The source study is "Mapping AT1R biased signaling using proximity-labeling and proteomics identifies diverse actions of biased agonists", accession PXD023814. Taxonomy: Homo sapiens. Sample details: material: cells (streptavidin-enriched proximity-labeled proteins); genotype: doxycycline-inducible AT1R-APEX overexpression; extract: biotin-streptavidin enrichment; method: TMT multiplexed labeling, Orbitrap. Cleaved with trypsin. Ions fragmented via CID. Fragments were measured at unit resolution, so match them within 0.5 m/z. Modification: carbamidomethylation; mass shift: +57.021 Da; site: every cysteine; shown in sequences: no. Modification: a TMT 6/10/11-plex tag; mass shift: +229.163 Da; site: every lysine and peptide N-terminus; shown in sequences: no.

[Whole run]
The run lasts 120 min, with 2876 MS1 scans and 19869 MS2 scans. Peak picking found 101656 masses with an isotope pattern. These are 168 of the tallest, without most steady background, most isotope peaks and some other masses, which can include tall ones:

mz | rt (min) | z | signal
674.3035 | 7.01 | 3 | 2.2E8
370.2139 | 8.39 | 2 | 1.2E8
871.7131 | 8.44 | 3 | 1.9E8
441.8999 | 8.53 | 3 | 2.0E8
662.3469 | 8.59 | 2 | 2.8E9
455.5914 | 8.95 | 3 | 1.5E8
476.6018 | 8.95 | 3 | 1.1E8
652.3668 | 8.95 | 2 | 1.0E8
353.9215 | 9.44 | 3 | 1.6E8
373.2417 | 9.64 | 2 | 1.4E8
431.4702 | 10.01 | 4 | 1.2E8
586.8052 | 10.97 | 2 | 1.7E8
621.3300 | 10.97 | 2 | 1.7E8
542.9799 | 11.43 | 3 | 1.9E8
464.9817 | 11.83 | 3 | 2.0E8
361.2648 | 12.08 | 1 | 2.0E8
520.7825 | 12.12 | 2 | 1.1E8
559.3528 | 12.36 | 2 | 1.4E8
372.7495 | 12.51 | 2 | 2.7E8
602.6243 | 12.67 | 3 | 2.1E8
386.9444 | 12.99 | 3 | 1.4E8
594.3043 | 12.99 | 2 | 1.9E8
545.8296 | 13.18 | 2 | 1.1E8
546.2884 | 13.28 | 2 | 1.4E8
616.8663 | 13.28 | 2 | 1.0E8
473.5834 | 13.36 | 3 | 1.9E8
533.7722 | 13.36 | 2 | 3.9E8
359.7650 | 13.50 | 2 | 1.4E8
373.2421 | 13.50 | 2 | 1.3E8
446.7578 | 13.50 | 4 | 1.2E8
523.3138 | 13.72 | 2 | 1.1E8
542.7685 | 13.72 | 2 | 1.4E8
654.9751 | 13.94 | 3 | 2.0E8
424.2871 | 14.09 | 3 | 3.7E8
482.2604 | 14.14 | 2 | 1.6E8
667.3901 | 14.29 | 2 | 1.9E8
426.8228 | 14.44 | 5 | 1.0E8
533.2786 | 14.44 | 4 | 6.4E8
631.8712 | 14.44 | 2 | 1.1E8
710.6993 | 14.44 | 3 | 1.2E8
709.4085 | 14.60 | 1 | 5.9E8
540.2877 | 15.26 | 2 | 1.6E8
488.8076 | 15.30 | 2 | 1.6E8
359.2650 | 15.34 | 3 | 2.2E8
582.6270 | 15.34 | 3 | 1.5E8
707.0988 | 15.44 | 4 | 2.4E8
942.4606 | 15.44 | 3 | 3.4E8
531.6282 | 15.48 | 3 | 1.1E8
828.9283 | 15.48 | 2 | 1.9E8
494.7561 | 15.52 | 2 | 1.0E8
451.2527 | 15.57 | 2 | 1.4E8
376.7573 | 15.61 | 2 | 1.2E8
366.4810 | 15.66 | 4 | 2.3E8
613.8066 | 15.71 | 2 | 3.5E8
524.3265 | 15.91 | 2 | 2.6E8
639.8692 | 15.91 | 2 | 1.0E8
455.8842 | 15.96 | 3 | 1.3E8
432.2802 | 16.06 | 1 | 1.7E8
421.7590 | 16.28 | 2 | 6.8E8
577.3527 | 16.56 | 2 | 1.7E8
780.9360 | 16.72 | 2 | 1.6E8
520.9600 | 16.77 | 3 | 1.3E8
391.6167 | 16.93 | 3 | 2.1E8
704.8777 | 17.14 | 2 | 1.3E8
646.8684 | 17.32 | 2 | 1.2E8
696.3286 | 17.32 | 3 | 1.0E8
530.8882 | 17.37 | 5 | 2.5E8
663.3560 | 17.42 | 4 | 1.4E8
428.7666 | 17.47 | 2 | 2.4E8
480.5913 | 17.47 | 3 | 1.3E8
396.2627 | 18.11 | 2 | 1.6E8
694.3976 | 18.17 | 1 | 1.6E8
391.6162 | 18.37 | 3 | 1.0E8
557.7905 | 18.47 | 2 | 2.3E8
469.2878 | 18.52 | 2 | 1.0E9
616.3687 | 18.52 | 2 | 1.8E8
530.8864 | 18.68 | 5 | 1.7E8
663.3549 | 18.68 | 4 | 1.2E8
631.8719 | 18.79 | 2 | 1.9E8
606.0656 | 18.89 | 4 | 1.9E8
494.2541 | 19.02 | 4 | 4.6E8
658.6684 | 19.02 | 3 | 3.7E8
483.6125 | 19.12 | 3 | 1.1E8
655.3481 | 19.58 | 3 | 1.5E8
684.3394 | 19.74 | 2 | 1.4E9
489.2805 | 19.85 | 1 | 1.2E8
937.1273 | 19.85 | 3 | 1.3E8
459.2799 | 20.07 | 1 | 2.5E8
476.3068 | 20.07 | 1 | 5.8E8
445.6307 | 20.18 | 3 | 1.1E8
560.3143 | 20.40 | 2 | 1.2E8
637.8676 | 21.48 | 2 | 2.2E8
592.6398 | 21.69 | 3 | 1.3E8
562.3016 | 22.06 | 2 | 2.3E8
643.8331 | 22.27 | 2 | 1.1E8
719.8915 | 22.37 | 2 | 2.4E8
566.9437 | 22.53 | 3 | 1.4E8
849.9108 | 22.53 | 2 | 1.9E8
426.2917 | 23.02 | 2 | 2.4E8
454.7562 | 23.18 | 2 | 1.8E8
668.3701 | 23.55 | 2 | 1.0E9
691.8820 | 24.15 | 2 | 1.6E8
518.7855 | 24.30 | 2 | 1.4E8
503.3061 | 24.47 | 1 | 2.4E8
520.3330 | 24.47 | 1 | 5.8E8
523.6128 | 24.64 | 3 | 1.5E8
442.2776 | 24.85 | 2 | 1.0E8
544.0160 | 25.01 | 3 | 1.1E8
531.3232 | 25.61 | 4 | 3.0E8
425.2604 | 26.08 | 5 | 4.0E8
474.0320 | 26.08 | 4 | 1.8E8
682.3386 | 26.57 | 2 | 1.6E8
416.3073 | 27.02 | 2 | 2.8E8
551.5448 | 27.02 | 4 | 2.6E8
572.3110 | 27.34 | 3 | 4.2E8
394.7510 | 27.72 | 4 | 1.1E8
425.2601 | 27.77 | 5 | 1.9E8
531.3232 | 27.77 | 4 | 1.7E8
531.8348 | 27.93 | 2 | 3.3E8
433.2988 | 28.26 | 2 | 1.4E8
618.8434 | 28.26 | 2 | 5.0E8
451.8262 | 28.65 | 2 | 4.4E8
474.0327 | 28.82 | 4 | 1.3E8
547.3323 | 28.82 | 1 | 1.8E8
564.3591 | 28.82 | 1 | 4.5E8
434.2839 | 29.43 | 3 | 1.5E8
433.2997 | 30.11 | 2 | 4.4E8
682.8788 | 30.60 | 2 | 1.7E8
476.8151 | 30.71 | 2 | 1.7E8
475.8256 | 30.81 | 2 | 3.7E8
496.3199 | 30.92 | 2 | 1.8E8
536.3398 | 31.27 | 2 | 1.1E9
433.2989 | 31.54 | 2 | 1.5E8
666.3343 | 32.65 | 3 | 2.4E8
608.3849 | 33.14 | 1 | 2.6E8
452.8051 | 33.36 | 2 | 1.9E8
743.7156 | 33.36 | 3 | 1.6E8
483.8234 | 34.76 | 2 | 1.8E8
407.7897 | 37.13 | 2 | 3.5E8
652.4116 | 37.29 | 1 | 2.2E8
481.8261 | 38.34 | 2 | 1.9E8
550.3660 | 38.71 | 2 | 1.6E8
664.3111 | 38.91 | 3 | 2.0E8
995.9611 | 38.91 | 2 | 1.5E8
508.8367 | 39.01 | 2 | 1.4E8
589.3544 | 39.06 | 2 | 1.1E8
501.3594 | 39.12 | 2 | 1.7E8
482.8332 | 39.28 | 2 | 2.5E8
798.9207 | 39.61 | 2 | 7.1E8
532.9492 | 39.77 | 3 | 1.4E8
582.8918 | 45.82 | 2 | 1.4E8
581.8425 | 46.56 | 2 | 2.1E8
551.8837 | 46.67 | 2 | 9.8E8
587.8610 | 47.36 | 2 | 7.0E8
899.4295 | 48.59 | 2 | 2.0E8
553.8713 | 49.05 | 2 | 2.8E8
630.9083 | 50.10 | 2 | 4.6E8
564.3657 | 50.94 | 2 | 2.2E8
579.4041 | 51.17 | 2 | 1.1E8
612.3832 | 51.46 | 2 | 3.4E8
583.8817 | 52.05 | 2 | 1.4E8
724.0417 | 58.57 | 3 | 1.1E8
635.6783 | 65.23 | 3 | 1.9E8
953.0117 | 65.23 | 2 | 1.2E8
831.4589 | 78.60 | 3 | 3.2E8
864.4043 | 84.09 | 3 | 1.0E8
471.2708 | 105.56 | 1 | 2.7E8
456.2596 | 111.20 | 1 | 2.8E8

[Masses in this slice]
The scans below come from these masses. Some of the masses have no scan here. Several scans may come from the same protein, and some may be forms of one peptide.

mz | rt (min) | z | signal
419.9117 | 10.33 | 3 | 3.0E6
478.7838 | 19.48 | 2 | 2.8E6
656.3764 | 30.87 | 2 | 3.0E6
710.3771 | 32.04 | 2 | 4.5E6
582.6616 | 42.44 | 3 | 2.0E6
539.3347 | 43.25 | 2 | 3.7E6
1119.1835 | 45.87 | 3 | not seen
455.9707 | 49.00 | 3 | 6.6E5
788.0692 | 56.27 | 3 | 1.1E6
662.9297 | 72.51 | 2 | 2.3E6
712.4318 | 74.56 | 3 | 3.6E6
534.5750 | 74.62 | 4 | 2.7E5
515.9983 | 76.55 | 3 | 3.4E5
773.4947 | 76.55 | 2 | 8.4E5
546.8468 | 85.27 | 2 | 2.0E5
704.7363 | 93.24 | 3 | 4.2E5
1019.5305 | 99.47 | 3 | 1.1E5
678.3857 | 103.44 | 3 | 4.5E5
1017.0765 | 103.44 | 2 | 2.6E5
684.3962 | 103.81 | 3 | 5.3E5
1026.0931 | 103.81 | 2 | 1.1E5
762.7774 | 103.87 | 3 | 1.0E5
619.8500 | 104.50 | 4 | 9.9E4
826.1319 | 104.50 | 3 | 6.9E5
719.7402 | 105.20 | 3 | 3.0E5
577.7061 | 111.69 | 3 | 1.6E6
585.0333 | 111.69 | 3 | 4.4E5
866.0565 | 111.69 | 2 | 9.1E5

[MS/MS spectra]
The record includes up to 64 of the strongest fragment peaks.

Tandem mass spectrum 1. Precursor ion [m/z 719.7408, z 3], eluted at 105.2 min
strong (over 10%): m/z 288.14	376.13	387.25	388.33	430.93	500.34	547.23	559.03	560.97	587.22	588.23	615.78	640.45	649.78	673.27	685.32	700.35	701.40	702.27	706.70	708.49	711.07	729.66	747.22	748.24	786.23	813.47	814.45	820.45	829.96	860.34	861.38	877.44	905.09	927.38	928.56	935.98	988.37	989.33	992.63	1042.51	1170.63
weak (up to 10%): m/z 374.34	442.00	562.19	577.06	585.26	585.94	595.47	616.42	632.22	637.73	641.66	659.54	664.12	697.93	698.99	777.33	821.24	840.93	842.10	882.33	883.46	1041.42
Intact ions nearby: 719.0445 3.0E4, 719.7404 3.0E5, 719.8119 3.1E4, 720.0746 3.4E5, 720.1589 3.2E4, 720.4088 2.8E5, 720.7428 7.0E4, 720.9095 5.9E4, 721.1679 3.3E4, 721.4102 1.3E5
Putative peptide: MAEWIQQNNILSIVLR (99%)
From: Ubiquitin carboxyl-terminal hydrolase 9X (USP9X, Q93008)
Identified fragments:
ion	m/z
y2	288.14
y3	387.25
y3 iso1	388.33
y4	500.34
y10++	585.26
y5	587.22
y5 iso1	588.23
b8++	615.78
y11-H2O++	640.45
y11++	649.78
b9++	673.27
y6	700.35
b10++	729.66
b4	747.22
b4 iso1	748.24
b11++	786.23
y7	813.47
b12-H2O++	820.45
b5	860.34
b5 iso1	861.38
y8	927.38
b14++	935.98
b6	988.37
y9	1041.42

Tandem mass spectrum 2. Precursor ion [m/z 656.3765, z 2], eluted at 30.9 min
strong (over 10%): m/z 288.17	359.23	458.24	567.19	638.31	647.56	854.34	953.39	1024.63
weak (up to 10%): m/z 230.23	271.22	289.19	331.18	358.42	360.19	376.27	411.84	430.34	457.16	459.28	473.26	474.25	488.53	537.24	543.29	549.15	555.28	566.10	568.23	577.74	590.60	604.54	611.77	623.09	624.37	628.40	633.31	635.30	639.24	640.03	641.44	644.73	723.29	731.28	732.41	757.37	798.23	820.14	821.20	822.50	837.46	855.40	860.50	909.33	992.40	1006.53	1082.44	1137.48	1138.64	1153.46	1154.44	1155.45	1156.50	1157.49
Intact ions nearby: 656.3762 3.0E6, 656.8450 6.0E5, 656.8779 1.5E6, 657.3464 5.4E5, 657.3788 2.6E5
Putative peptide: EVPPAVSDIR (99%)
From: Ephrin type-B receptor 4 (EPHB4, P54760)
Identified fragments:
ion	m/z
y2-NH3	271.22
y2	288.17
a1	331.18
b1	359.23
b1 iso1	360.19
a2	430.34
b2	458.24
b2 iso1	459.28
y4-NH3	473.26
b3-H2O	537.24
b3	555.28
a4	624.37
prec-H2O++	647.56
b5	723.29
y7	757.37
b6	822.50
y8	854.34
y8 iso1	855.40
y9	953.39
b8-H2O	1006.53
b8	1024.63
b9	1137.48

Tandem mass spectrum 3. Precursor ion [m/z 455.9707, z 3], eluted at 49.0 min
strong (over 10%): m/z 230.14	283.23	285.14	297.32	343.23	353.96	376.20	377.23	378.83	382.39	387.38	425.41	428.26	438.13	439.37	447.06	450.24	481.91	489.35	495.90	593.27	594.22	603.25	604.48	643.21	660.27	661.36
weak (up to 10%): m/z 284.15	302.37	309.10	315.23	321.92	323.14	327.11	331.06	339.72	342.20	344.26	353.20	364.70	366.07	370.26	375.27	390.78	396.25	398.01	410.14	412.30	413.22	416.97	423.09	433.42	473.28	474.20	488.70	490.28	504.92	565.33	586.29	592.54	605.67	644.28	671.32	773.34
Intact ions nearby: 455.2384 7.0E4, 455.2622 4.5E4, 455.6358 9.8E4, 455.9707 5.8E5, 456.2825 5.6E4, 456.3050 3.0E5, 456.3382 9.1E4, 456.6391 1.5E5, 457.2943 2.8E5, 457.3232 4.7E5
Putative peptide: ILHLGNLK (99%)
From: Unconventional myosin-Id (MYO1D, O94832)
Identified fragments:
ion	m/z
b3++	297.32
a1	315.23
b1	343.23
b4++	353.96
y1	376.20
y1 iso1	377.23
b5++	382.39
y5++	387.38
a2	428.26
b6++	439.37
prec-H2O+++	450.24
y2	489.35
y2 iso1	490.28
b7++	495.90
a3	565.33
b3	593.27
b3 iso1	594.22
y3	603.25
y4	660.27
y4 iso1	661.36
y5	773.34

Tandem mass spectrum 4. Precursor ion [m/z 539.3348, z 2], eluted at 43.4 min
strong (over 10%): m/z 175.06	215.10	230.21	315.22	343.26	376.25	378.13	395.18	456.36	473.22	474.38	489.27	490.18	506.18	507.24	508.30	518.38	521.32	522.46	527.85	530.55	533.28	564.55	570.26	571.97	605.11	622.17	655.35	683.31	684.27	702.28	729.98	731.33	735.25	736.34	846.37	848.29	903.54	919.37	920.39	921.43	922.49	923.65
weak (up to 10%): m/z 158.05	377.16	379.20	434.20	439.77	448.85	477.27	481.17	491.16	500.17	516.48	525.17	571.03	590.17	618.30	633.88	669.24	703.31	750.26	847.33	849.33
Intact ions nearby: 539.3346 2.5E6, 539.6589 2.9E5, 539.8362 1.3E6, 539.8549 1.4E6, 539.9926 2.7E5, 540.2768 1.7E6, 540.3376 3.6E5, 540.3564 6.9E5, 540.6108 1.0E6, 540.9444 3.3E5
Putative peptide: LLNIYGR (99%)
From: Unconventional myosin-Id (MYO1D, O94832)
Identified fragments:
ion	m/z
y1	175.06
a1	315.22
b1	343.26
y3	395.18
b2	456.36
prec-H2O++	530.55
b3	570.26
y5	622.17
a4	655.35
b4	683.31
b4 iso1	684.27
y6	735.25
y6 iso1	736.34
b5	846.37
b5 iso1	847.33
b6	903.54

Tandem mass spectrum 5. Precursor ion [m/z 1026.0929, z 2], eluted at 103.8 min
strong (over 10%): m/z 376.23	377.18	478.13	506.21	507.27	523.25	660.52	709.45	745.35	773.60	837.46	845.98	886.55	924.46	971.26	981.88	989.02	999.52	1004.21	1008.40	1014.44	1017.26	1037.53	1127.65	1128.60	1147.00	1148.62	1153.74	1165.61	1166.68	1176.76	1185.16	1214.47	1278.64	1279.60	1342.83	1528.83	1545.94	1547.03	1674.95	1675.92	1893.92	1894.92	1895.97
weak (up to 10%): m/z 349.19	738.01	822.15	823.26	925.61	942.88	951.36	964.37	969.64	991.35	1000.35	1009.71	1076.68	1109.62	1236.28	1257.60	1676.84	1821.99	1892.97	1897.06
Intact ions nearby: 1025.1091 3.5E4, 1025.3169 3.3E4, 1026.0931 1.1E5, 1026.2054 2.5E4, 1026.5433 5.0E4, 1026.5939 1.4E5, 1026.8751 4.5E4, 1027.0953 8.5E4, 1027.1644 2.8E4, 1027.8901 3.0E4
Putative peptide: FEPGILQLSQWFK (99%)
From: Prostaglandin reductase 2 (PTGR2, Q8N8N7)
Identified fragments:
ion	m/z
a1	349.19
y1	376.23
a2	478.13
b2	506.21
b2 iso1	507.27
y2	523.25
b4	660.52
y3	709.45
a5	745.35
y11++ or b5	773.60
y4	837.46
b6	886.55
y5	924.46
y5 iso1	925.61
b7	1014.44
prec-H2O++	1017.26
y6	1037.53
b8-H2O	1109.62
b8	1127.65
b8 iso1	1128.60
y7-NH3	1148.62
y7	1165.61
y7 iso1	1166.68
b9	1214.47
y8	1278.64
y8 iso1	1279.60
b10	1342.83
b11	1528.83
y11	1545.94
y11 iso1	1547.03
y12	1674.95
b12	1675.92
b12 iso1	1676.84

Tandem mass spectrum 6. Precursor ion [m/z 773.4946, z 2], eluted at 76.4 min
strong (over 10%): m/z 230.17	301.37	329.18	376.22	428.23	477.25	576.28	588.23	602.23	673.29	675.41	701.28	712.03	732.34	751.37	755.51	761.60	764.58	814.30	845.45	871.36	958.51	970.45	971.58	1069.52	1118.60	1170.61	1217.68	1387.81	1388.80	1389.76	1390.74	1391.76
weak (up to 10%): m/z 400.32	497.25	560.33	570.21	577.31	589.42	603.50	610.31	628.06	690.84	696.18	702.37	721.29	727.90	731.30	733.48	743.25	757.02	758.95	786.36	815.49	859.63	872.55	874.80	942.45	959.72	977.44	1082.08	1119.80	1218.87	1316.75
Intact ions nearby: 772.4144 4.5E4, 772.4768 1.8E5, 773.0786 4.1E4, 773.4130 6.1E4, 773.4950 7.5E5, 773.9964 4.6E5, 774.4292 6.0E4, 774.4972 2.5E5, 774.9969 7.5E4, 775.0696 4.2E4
Putative peptide: VVCLLGVVTK (99%)
From: Tyrosine-protein kinase transmembrane receptor ROR2 (ROR2, Q01974)
Identified fragments:
ion	m/z
b1	329.18
y1	376.22
a2	400.32
b2	428.23
y2	477.25
a3	560.33
b3-H2O	570.21
y3	576.28
y3 iso1	577.31
b3	588.23
b3 iso1	589.42
a4	673.29
y4	675.41
b4	701.28
b4 iso1	702.37
y5	732.34
y5 iso1	733.48
prec-H2O++	764.58
a5	786.36
b5	814.30
b5 iso1	815.49
y6	845.45
b6	871.36
b6 iso1	872.55
a7	942.45
y7	958.51
b7	970.45
b7 iso1	971.58
b8	1069.52
y8	1118.60
b9	1170.61
y9	1217.68
y9 iso1	1218.87

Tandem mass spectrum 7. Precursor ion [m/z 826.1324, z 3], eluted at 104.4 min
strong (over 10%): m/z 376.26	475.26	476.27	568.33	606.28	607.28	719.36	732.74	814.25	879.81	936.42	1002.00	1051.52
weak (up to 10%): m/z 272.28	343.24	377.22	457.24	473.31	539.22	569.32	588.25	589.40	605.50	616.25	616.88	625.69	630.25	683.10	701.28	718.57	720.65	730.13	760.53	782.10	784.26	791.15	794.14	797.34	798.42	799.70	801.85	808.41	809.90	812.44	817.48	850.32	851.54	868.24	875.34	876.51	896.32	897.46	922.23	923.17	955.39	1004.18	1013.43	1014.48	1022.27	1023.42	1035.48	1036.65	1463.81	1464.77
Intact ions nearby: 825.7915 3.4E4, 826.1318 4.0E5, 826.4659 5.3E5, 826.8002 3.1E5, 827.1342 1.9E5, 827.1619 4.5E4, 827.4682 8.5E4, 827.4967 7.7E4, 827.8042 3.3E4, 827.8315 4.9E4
Putative peptide: LPQPPICTIDVYMIMVK (99%)
From: Epidermal growth factor receptor (EGFR, P00533) (or a close relative)
Identified fragments:
ion	m/z
b1	343.24
y1	376.26
y1 iso1	377.22
y2	475.26
y2 iso1	476.27
b3	568.33
b3 iso1	569.32
y3-H2O	588.25
y3	606.28
y3 iso1	607.28
b9-H2O++	616.25
b10++	683.10
y4-H2O	701.28
y4	719.36
b11++	732.74
b12++	814.25
y5	850.32
b6	875.34
b6 iso1	876.51
b13++	879.81
b14++	936.42
y14++	955.39
b15++	1002.00
y6	1013.43
y6 iso1	1014.48
b16++	1051.52
b11	1463.81

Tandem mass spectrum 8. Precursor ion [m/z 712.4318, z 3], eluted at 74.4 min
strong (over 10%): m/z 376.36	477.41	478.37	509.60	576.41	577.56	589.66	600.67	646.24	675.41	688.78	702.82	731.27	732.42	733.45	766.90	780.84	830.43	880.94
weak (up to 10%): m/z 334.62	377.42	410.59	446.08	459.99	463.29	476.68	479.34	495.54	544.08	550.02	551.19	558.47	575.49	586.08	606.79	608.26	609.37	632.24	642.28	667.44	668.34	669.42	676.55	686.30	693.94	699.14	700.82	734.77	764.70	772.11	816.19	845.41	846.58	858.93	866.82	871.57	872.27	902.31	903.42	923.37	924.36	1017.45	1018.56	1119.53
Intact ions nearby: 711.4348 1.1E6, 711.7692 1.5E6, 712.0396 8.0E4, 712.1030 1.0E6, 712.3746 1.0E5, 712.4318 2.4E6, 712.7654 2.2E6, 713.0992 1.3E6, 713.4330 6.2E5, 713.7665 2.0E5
Compared with scan 6, the neutral mass is about 589.30 Da heavier. The peaks in common include scan 6's y1, y2, y3, y4 and y6.
Putative peptide: LQHPNVVCLLGVVTK (99%)
From: Tyrosine-protein kinase transmembrane receptor ROR2 (ROR2, Q01974)
Identified fragments:
ion	m/z
y1	376.36
y1 iso1	377.42
y2	477.41
y2 iso1	478.37
b7++	509.60
y3	576.41
y3 iso1	577.56
b8++	589.66
y9-H2O++ or y9-NH3++	600.67
b3	608.26
b9++	646.24
y4	675.41
y4 iso1	676.55
b10++	702.82
b11++	731.27
y12++	764.70
b12++	780.84
b13++	830.43
y6	845.41
b14-H2O++	871.57
b14++	880.94

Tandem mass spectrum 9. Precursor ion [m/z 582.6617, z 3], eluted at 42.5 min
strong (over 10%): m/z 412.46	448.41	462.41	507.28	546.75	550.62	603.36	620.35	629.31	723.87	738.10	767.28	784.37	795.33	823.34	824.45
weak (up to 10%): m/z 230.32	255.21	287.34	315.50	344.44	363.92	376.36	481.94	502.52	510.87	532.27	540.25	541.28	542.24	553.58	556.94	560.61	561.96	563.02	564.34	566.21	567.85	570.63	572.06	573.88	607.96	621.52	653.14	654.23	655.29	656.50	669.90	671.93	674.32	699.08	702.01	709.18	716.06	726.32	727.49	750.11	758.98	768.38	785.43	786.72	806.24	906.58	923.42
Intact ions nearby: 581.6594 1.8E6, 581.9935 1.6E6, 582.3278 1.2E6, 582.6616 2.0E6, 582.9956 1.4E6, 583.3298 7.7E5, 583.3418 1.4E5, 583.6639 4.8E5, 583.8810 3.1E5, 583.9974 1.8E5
Putative peptide: NYLFRPPPPYPR (99%)
From: Tyrosine-protein phosphatase non-receptor type 14 (PTPN14, Q15678)
Identified fragments:
ion	m/z
y7++	412.46
b5++	462.41
b2	507.28
b6++	510.87
y4	532.27
b3-NH3	603.36
b8++	607.96
b3 or y10++	620.35
y5	629.31
b9++	656.50
y11++	702.01
y6	726.32
y6 iso1	727.49
b10++	738.10
b4	767.28
b4 iso1	768.38
b11++	786.72
y7	823.34
y7 iso1	824.45
b5	923.42

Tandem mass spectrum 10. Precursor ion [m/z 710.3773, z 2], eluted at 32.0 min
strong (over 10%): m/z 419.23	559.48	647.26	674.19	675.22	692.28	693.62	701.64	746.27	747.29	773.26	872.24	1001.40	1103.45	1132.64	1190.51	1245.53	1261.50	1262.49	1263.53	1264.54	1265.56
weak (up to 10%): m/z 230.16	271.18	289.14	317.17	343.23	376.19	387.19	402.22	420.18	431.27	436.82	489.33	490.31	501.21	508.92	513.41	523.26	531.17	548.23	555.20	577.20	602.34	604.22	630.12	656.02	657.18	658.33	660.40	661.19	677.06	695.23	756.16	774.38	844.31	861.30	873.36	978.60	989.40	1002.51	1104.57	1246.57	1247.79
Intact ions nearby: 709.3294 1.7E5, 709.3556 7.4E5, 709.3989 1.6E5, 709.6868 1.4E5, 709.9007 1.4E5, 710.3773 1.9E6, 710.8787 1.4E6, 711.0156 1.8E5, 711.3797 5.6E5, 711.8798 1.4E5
Putative peptide: SNQDVVEMIR (99%)
From: Tyrosine-protein kinase transmembrane receptor ROR2 (ROR2, Q01974)
Identified fragments:
ion	m/z
y2-NH3	271.18
a1	289.14
b1	317.17
y3	419.23
y3 iso1	420.18
y4	548.23
y5	647.26
b4	674.19
b4 iso1	675.22
prec-H2O++	701.64
y6	746.27
y6 iso1	747.29
b5	773.26
b5 iso1	774.38
y7	861.30
b6	872.24
b6 iso1	873.36
y8	989.40
b7	1001.40
b7 iso1	1002.51
y9	1103.45
y9 iso1	1104.57
b8	1132.64
b9	1245.53
b9 iso1	1246.57

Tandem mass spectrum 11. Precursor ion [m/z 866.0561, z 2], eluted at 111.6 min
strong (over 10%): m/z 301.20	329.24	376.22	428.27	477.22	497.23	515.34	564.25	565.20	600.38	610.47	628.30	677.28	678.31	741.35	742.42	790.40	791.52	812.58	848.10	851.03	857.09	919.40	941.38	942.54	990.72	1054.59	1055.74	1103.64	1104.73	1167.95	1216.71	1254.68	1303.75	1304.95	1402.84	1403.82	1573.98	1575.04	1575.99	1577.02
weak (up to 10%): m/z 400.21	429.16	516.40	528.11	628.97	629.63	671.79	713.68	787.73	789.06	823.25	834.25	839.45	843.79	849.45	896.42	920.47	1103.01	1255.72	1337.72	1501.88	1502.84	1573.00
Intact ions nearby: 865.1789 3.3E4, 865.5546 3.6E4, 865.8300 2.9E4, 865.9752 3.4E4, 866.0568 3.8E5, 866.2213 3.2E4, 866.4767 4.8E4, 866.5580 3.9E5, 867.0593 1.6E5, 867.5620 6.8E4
Putative peptide: VVSIIAELLSTK (99%)
From: Unconventional myosin-Id (MYO1D, O94832)
Identified fragments:
ion	m/z
a1	301.20
b1	329.24
y1	376.22
a2	400.21
b2	428.27
b2 iso1	429.16
y2	477.22
b3-H2O	497.23
b3	515.34
b3 iso1	516.40
y3	564.25
y3 iso1	565.20
a4	600.38
b4-H2O	610.47
b4	628.30
y4	677.28
y4 iso1	678.31
a5	713.68
b5	741.35
b5 iso1	742.42
y5	790.40
y5 iso1	791.52
b6	812.58
prec-H2O++	857.09
y6	919.40
y6 iso1	920.47
b7	941.38
b7 iso1	942.54
y7	990.72
b8	1054.59
b8 iso1	1055.74
y8	1103.64
y8 iso1	1104.73
y9	1216.71
b10	1254.68
b10 iso1	1255.72
y10	1303.75
y10 iso1	1304.95
b11-H2O	1337.72
y11	1402.84
y11 iso1	1403.82

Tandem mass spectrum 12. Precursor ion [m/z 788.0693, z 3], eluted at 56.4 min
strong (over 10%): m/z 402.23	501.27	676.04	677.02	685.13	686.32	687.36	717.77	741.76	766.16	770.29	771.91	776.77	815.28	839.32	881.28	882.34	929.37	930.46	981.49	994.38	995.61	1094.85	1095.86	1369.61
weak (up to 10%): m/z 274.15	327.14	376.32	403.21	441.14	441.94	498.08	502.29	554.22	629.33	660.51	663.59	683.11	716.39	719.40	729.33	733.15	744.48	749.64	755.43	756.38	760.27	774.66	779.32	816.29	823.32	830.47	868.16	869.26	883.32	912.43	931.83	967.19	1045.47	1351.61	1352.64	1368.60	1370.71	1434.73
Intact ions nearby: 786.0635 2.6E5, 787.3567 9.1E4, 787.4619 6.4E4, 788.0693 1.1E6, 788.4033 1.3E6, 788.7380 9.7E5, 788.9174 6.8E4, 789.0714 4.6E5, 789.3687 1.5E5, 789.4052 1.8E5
Putative peptide: MEEVYLPDNINEGQVQVR (99%)
From: Prostaglandin reductase 2 (PTGR2, Q8N8N7)
Identified fragments:
ion	m/z
y2	274.15
y3	402.23
y3 iso1	403.21
y4	501.27
y4 iso1	502.29
y5	629.33
y12++	685.13
y6	686.32
y6 iso1	687.36
b10++	717.77
y13++	741.76
y7	815.28
y14++	823.32
b12++	839.32
b5	881.28
b5 iso1	882.34
y8-NH3	912.43
y8	929.37
b6	994.38
b17++	1094.85
y12-NH3	1351.61
y12-NH3 iso1	1352.64
y12	1368.60

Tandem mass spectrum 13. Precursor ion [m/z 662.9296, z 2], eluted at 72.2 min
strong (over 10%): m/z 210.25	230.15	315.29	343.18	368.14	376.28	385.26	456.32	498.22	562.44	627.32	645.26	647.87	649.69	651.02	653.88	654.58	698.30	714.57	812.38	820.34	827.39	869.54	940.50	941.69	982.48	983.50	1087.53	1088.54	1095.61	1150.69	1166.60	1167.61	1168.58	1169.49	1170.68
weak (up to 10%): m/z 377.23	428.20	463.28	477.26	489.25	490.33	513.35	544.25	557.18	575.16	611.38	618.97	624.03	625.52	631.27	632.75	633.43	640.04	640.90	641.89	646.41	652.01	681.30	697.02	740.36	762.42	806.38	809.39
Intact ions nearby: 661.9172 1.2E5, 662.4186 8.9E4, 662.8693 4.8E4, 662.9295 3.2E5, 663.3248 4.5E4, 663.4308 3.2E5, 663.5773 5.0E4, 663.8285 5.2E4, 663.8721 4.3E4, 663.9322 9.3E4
Putative peptide: LLGNSLLPIR (99%)
From: Tyrosine-protein kinase transmembrane receptor ROR2 (ROR2, Q01974)
Identified fragments:
ion	m/z
a1	315.29
b1	343.18
y3-NH3	368.14
y3	385.26
a2	428.20
b2	456.32
y4	498.22
b3	513.35
y5	611.38
b4	627.32
prec-H2O++	653.88
y6-NH3	681.30
y6	698.30
b5	714.57
b6-H2O	809.39
y7	812.38
b6	827.39
y8	869.54
b7	940.50
b7 iso1	941.69
y9	982.48
y9 iso1	983.50
b9	1150.69

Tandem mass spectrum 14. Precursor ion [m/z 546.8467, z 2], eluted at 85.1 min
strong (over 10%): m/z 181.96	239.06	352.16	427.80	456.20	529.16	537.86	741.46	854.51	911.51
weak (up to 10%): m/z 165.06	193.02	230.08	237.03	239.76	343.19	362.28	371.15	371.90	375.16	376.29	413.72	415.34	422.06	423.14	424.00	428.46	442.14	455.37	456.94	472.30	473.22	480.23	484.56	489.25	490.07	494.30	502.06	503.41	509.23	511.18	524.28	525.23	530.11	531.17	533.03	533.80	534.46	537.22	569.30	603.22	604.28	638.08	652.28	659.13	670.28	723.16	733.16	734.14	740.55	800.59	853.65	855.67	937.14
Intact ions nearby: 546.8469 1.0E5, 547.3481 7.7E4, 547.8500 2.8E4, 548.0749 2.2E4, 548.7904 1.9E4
Putative peptide: LLLTAIGY (99%)
From: Ubiquitin carboxyl-terminal hydrolase 9X (USP9X, Q93008) (or a close relative)
Identified fragments:
ion	m/z
y1	181.96
y2	239.06
b1	343.19
y3	352.16
y4	423.14
b2	456.20
y5	524.28
y5 iso1	525.23
prec-H2O++	537.86
b3	569.30
b4	670.28
b5	741.46
b6	854.51
b6 iso1	855.67
b7	911.51

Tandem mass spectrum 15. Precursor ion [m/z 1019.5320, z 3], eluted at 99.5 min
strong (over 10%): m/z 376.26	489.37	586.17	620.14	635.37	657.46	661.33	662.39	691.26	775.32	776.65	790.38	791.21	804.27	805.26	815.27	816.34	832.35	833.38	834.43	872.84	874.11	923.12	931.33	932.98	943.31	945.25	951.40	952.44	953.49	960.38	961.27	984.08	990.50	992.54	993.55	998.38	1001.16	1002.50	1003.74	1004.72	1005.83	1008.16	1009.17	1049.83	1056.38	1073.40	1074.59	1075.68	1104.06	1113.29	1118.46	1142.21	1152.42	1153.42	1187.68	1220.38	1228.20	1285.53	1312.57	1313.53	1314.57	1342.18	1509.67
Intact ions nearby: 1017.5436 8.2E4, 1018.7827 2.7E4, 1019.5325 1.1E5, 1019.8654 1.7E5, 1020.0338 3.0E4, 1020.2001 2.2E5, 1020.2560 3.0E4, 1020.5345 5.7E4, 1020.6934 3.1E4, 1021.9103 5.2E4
Putative peptide: CMVALFSNCPVAYQILQGNGDLK (99%)
From: Ubiquitin carboxyl-terminal hydrolase 9X (USP9X, Q93008)
Identified fragments:
ion	m/z
y1	376.26
y2	489.37
b3	620.14
y4	661.33
b4	691.26
y5	775.32
b12++	790.38
b5	804.27
b5 iso1	805.26
y6	832.35
y14++	872.84
b6	951.40
y7	960.38
b15++	992.54
y8	1073.40
b17-H2O++	1104.06
b17++	1113.29
b8	1152.42
b8 iso1	1153.42
b9	1312.57

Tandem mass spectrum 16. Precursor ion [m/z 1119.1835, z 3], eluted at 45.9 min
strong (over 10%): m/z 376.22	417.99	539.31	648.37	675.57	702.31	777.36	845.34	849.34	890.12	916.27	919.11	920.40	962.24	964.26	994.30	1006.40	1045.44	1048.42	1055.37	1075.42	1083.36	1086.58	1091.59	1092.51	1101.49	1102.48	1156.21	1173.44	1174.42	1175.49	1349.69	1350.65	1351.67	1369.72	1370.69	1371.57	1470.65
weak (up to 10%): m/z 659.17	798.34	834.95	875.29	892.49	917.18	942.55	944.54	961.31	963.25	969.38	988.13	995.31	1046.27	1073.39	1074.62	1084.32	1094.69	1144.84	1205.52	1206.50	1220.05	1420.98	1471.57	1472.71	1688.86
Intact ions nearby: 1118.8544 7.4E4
Putative peptide: EDGQWAEQPVTGCSCAPGFEAAEGNTK as its M+1 isotope (80%) / EDGQWAEQ[Deamidated]PVTGCSCAPGFEAAEGNTK (10%)
From: Ephrin type-B receptor 4 (EPHB4, P54760)
Identified fragments under the best match:
ion	m/z
y1	376.22
y4	648.37
b4	659.17
y11++	675.57
y5	777.36
b5	845.34
b6	916.27
b7	1045.44
b7 iso1	1046.27
y8	1048.42
y19++	1091.59
b8	1173.44
b8 iso1	1174.42
y21++	1220.05
y11	1349.69
y11 iso1	1350.65
b10	1369.72
b11	1470.65
b11 iso1	1471.57

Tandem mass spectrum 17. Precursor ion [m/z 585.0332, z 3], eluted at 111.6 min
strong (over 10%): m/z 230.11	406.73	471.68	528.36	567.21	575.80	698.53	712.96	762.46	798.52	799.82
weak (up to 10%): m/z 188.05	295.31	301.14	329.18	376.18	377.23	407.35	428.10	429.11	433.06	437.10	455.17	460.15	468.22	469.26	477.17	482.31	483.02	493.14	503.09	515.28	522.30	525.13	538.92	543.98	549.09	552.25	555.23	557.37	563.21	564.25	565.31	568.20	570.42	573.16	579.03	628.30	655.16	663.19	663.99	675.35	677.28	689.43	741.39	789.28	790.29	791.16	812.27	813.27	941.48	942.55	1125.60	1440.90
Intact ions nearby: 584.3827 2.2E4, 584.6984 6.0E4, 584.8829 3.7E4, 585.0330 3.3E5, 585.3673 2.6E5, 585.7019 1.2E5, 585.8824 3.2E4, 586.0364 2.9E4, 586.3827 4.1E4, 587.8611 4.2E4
Against scan 11, the neutral mass is about 21.98 Da heavier. Recurring here: scan 11's b2, b3, b4, b5, y1, y2, y3 and y4. Shifted by that mass: that scan's y6 to 941.48, y8 to 1125.60.
Putative peptide: VVSIIAELLSTK, carrying a sodium ion in place of a proton (+21.982 Da) at an undetermined site (90%)
From: Unconventional myosin-Id (MYO1D, O94832)
Identified fragments:
ion	m/z
a1	301.14
b1	329.18
y1	376.18
y1 iso1	377.23
b6++	406.73
b2	428.10
y2-NH3	460.15
y6++	471.68
y2	477.17
b7++	482.31
b3	515.28
b8++	538.92
y3	564.25
y3 iso1	565.31
prec-H2O+++	579.03
b4	628.30
y10++	663.19
y4	677.28
b11++	689.43
y11++	712.96
b5	741.39
y6	941.48
y6 iso1	942.55
y8	1125.60

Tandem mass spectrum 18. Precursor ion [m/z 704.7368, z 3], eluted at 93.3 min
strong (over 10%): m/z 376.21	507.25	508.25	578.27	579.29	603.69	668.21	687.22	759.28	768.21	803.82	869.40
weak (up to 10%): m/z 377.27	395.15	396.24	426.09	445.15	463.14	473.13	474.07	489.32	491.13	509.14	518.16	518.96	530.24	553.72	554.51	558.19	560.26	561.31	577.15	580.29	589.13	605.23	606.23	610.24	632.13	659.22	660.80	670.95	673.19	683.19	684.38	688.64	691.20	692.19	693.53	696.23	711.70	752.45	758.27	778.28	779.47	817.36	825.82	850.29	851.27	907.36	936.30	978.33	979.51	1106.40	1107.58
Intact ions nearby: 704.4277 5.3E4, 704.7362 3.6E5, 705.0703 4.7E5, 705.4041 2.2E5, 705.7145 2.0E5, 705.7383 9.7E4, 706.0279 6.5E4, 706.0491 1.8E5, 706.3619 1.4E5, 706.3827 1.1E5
Putative peptide: NFLVFQGAVESIAMK (99%)
From: Structural maintenance of chromosomes protein 1A (SMC1A, Q14683)
Identified fragments:
ion	m/z
y1	376.21
y1 iso1	377.27
b2	491.13
y2	507.25
y2 iso1	508.25
b8++	553.72
y3	578.27
y3 iso1	579.29
b9++	603.69
b10++	668.21
b12++	768.21
y5	778.28
b13++	803.82
b14++	869.40
y6	907.36

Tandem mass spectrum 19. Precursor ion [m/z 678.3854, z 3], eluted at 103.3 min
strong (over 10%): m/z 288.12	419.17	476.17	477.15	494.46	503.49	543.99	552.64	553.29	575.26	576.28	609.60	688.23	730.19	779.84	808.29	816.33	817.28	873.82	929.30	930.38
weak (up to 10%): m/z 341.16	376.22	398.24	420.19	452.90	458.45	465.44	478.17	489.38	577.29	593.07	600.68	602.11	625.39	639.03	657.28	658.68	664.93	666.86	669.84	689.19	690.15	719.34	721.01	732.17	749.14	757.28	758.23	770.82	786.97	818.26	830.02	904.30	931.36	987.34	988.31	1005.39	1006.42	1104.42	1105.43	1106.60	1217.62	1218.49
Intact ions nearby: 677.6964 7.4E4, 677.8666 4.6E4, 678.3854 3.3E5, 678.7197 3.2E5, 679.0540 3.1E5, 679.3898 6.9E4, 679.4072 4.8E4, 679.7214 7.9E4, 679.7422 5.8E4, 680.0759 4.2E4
Putative peptide: LNDGQFTVIQLVGMLR (99%)
From: Ephrin type-B receptor 4 (EPHB4, P54760) (or a close relative)
Identified fragments:
ion	m/z
y2	288.12
y3	419.17
y3 iso1	420.19
y8++	465.44
y4	476.17
y4 iso1	477.15
b8-H2O++	543.99
b8++	553.29
y5	575.26
y5 iso1	576.28
b9++	609.60
y11++	639.03
y6	688.23
y6 iso1	689.19
b11++	730.19
b5	757.28
b5 iso1	758.23
b12++	779.84
b13++	808.29
y7	816.33
b14++	873.82
b6	904.30
b15++	930.38
b7-H2O	987.34
b7	1005.39
b8	1104.42
b9	1217.62

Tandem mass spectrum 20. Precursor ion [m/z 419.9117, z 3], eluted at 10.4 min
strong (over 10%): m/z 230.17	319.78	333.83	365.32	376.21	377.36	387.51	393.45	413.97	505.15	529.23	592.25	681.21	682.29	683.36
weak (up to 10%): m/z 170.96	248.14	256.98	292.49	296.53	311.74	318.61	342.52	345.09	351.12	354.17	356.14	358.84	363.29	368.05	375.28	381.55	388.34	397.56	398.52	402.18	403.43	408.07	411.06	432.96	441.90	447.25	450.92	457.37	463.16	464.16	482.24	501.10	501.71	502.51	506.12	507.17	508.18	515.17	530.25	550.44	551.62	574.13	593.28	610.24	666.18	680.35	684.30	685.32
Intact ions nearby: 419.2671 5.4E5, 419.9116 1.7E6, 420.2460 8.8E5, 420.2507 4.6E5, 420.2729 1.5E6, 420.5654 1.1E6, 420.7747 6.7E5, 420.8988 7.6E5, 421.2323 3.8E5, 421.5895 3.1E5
Putative peptide: DALHSEK (95%)
From: Protein diaphanous homolog 1 (DIAPH1, O60610)
Identified fragments:
ion	m/z
b4++	333.83
b1	345.09
y4++	365.32
y1	376.21
prec-H2O+++	413.97
y6++	457.37
y2	505.15
y2 iso1	506.12
b3	529.23
b3 iso1	530.25
y3	592.25
y3 iso1	593.28

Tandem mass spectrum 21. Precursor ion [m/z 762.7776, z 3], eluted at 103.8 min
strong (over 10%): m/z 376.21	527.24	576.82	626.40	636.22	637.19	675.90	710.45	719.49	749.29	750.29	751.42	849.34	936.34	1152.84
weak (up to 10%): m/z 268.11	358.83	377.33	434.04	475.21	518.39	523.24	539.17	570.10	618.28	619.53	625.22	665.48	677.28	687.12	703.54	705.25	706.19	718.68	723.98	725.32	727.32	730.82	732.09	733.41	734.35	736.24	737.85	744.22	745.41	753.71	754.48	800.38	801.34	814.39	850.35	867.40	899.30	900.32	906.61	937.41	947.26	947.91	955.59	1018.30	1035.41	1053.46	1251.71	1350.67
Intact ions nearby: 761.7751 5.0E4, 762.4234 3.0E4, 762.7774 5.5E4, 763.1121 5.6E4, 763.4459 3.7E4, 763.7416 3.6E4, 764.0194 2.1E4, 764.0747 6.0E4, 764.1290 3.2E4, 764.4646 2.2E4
Putative peptide: IYTFIGEVVVSVNPYK (99%)
From: Unconventional myosin-Id (MYO1D, O94832)
Identified fragments:
ion	m/z
y1	376.21
y1 iso1	377.33
b7++	527.24
y2	539.17
b8++	576.82
y3-H2O	618.28
b9++	626.40
y3	636.22
y3 iso1	637.19
b10++	675.90
y11++	710.45
b11++	719.49
b4-H2O	736.24
y4	750.29
y4 iso1	751.42
y5	849.34
y5 iso1	850.35
b5	867.40
y6	936.34
y6 iso1	937.41
b7	1053.46
b9	1251.71
b10	1350.67

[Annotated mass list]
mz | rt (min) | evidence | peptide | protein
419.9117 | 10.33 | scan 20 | DALHSEK | DIAPH1
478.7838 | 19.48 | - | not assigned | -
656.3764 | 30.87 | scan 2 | EVPPAVSDIR | EPHB4
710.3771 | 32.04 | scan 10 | SNQDVVEMIR | ROR2
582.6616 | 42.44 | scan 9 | NYLFRPPPPYPR | PTPN14
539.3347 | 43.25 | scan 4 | LLNIYGR | MYO1D
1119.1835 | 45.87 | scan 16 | EDGQWAEQPVTGCSCAPGFEAAEGNTK as its M+1 isotope (uncertain) | EPHB4
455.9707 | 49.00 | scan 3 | ILHLGNLK | MYO1D
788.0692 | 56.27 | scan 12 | MEEVYLPDNINEGQVQVR | PTGR2
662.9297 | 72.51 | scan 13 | LLGNSLLPIR | ROR2
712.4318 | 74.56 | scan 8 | LQHPNVVCLLGVVTK | ROR2
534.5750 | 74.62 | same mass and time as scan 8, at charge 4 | LQHPNVVCLLGVVTK | ROR2
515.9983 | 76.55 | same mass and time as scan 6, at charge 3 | VVCLLGVVTK | ROR2
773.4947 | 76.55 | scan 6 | VVCLLGVVTK | ROR2
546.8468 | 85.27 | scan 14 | LLLTAIGY | USP9X (or a close relative)
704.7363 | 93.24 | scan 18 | NFLVFQGAVESIAMK | SMC1A
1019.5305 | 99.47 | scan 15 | CMVALFSNCPVAYQILQGNGDLK | USP9X
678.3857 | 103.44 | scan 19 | LNDGQFTVIQLVGMLR | EPHB4 (or a close relative)
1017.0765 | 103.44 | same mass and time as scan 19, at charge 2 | LNDGQFTVIQLVGMLR | EPHB4 (or a close relative)
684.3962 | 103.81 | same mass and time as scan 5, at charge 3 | FEPGILQLSQWFK | PTGR2
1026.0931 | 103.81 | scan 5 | FEPGILQLSQWFK | PTGR2
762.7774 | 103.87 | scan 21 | IYTFIGEVVVSVNPYK | MYO1D
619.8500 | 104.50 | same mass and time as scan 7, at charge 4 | LPQPPICTIDVYMIMVK | EGFR (or a close relative)
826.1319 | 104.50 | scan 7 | LPQPPICTIDVYMIMVK | EGFR (or a close relative)
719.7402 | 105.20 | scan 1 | MAEWIQQNNILSIVLR | USP9X
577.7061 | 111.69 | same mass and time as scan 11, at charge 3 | VVSIIAELLSTK | MYO1D
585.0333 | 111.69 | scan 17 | VVSIIAELLSTK, carrying a sodium ion in place of a proton (+21.982 Da) at an undetermined site | MYO1D
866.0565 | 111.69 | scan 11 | VVSIIAELLSTK | MYO1D

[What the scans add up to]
- Scans 1, 14 and 15: 3 peptides of Ubiquitin carboxyl-terminal hydrolase 9X (USP9X, Q93008). These scans cover residues 386-401, 1157-1164 and 2390-2412 of its 2554 residues. 1 of the peptides could also come from a close relative.
- Scans 2, 16 and 19: 3 peptides of Ephrin type-B receptor 4 (EPHB4, P54760). These scans cover residues 241-267, 432-441 and 707-722 of its 987 residues. 1 of the peptides could also come from a close relative.
- Scans 3, 4, 11, 17 and 21: 4 peptides of Unconventional myosin-Id (MYO1D, O94832). These scans cover residues 38-60, 274-281 and 296-307 of its 1006 residues.
- Scans 5 and 12: 2 peptides of Prostaglandin reductase 2 (PTGR2, Q8N8N7). These scans cover residues 25-42 and 296-308 of its 351 residues.
- Scans 6, 8, 10 and 13: 4 peptides of Tyrosine-protein kinase transmembrane receptor ROR2 (ROR2, Q01974). These scans cover residues 531-545, 648-657 and 697-706 of its 943 residues.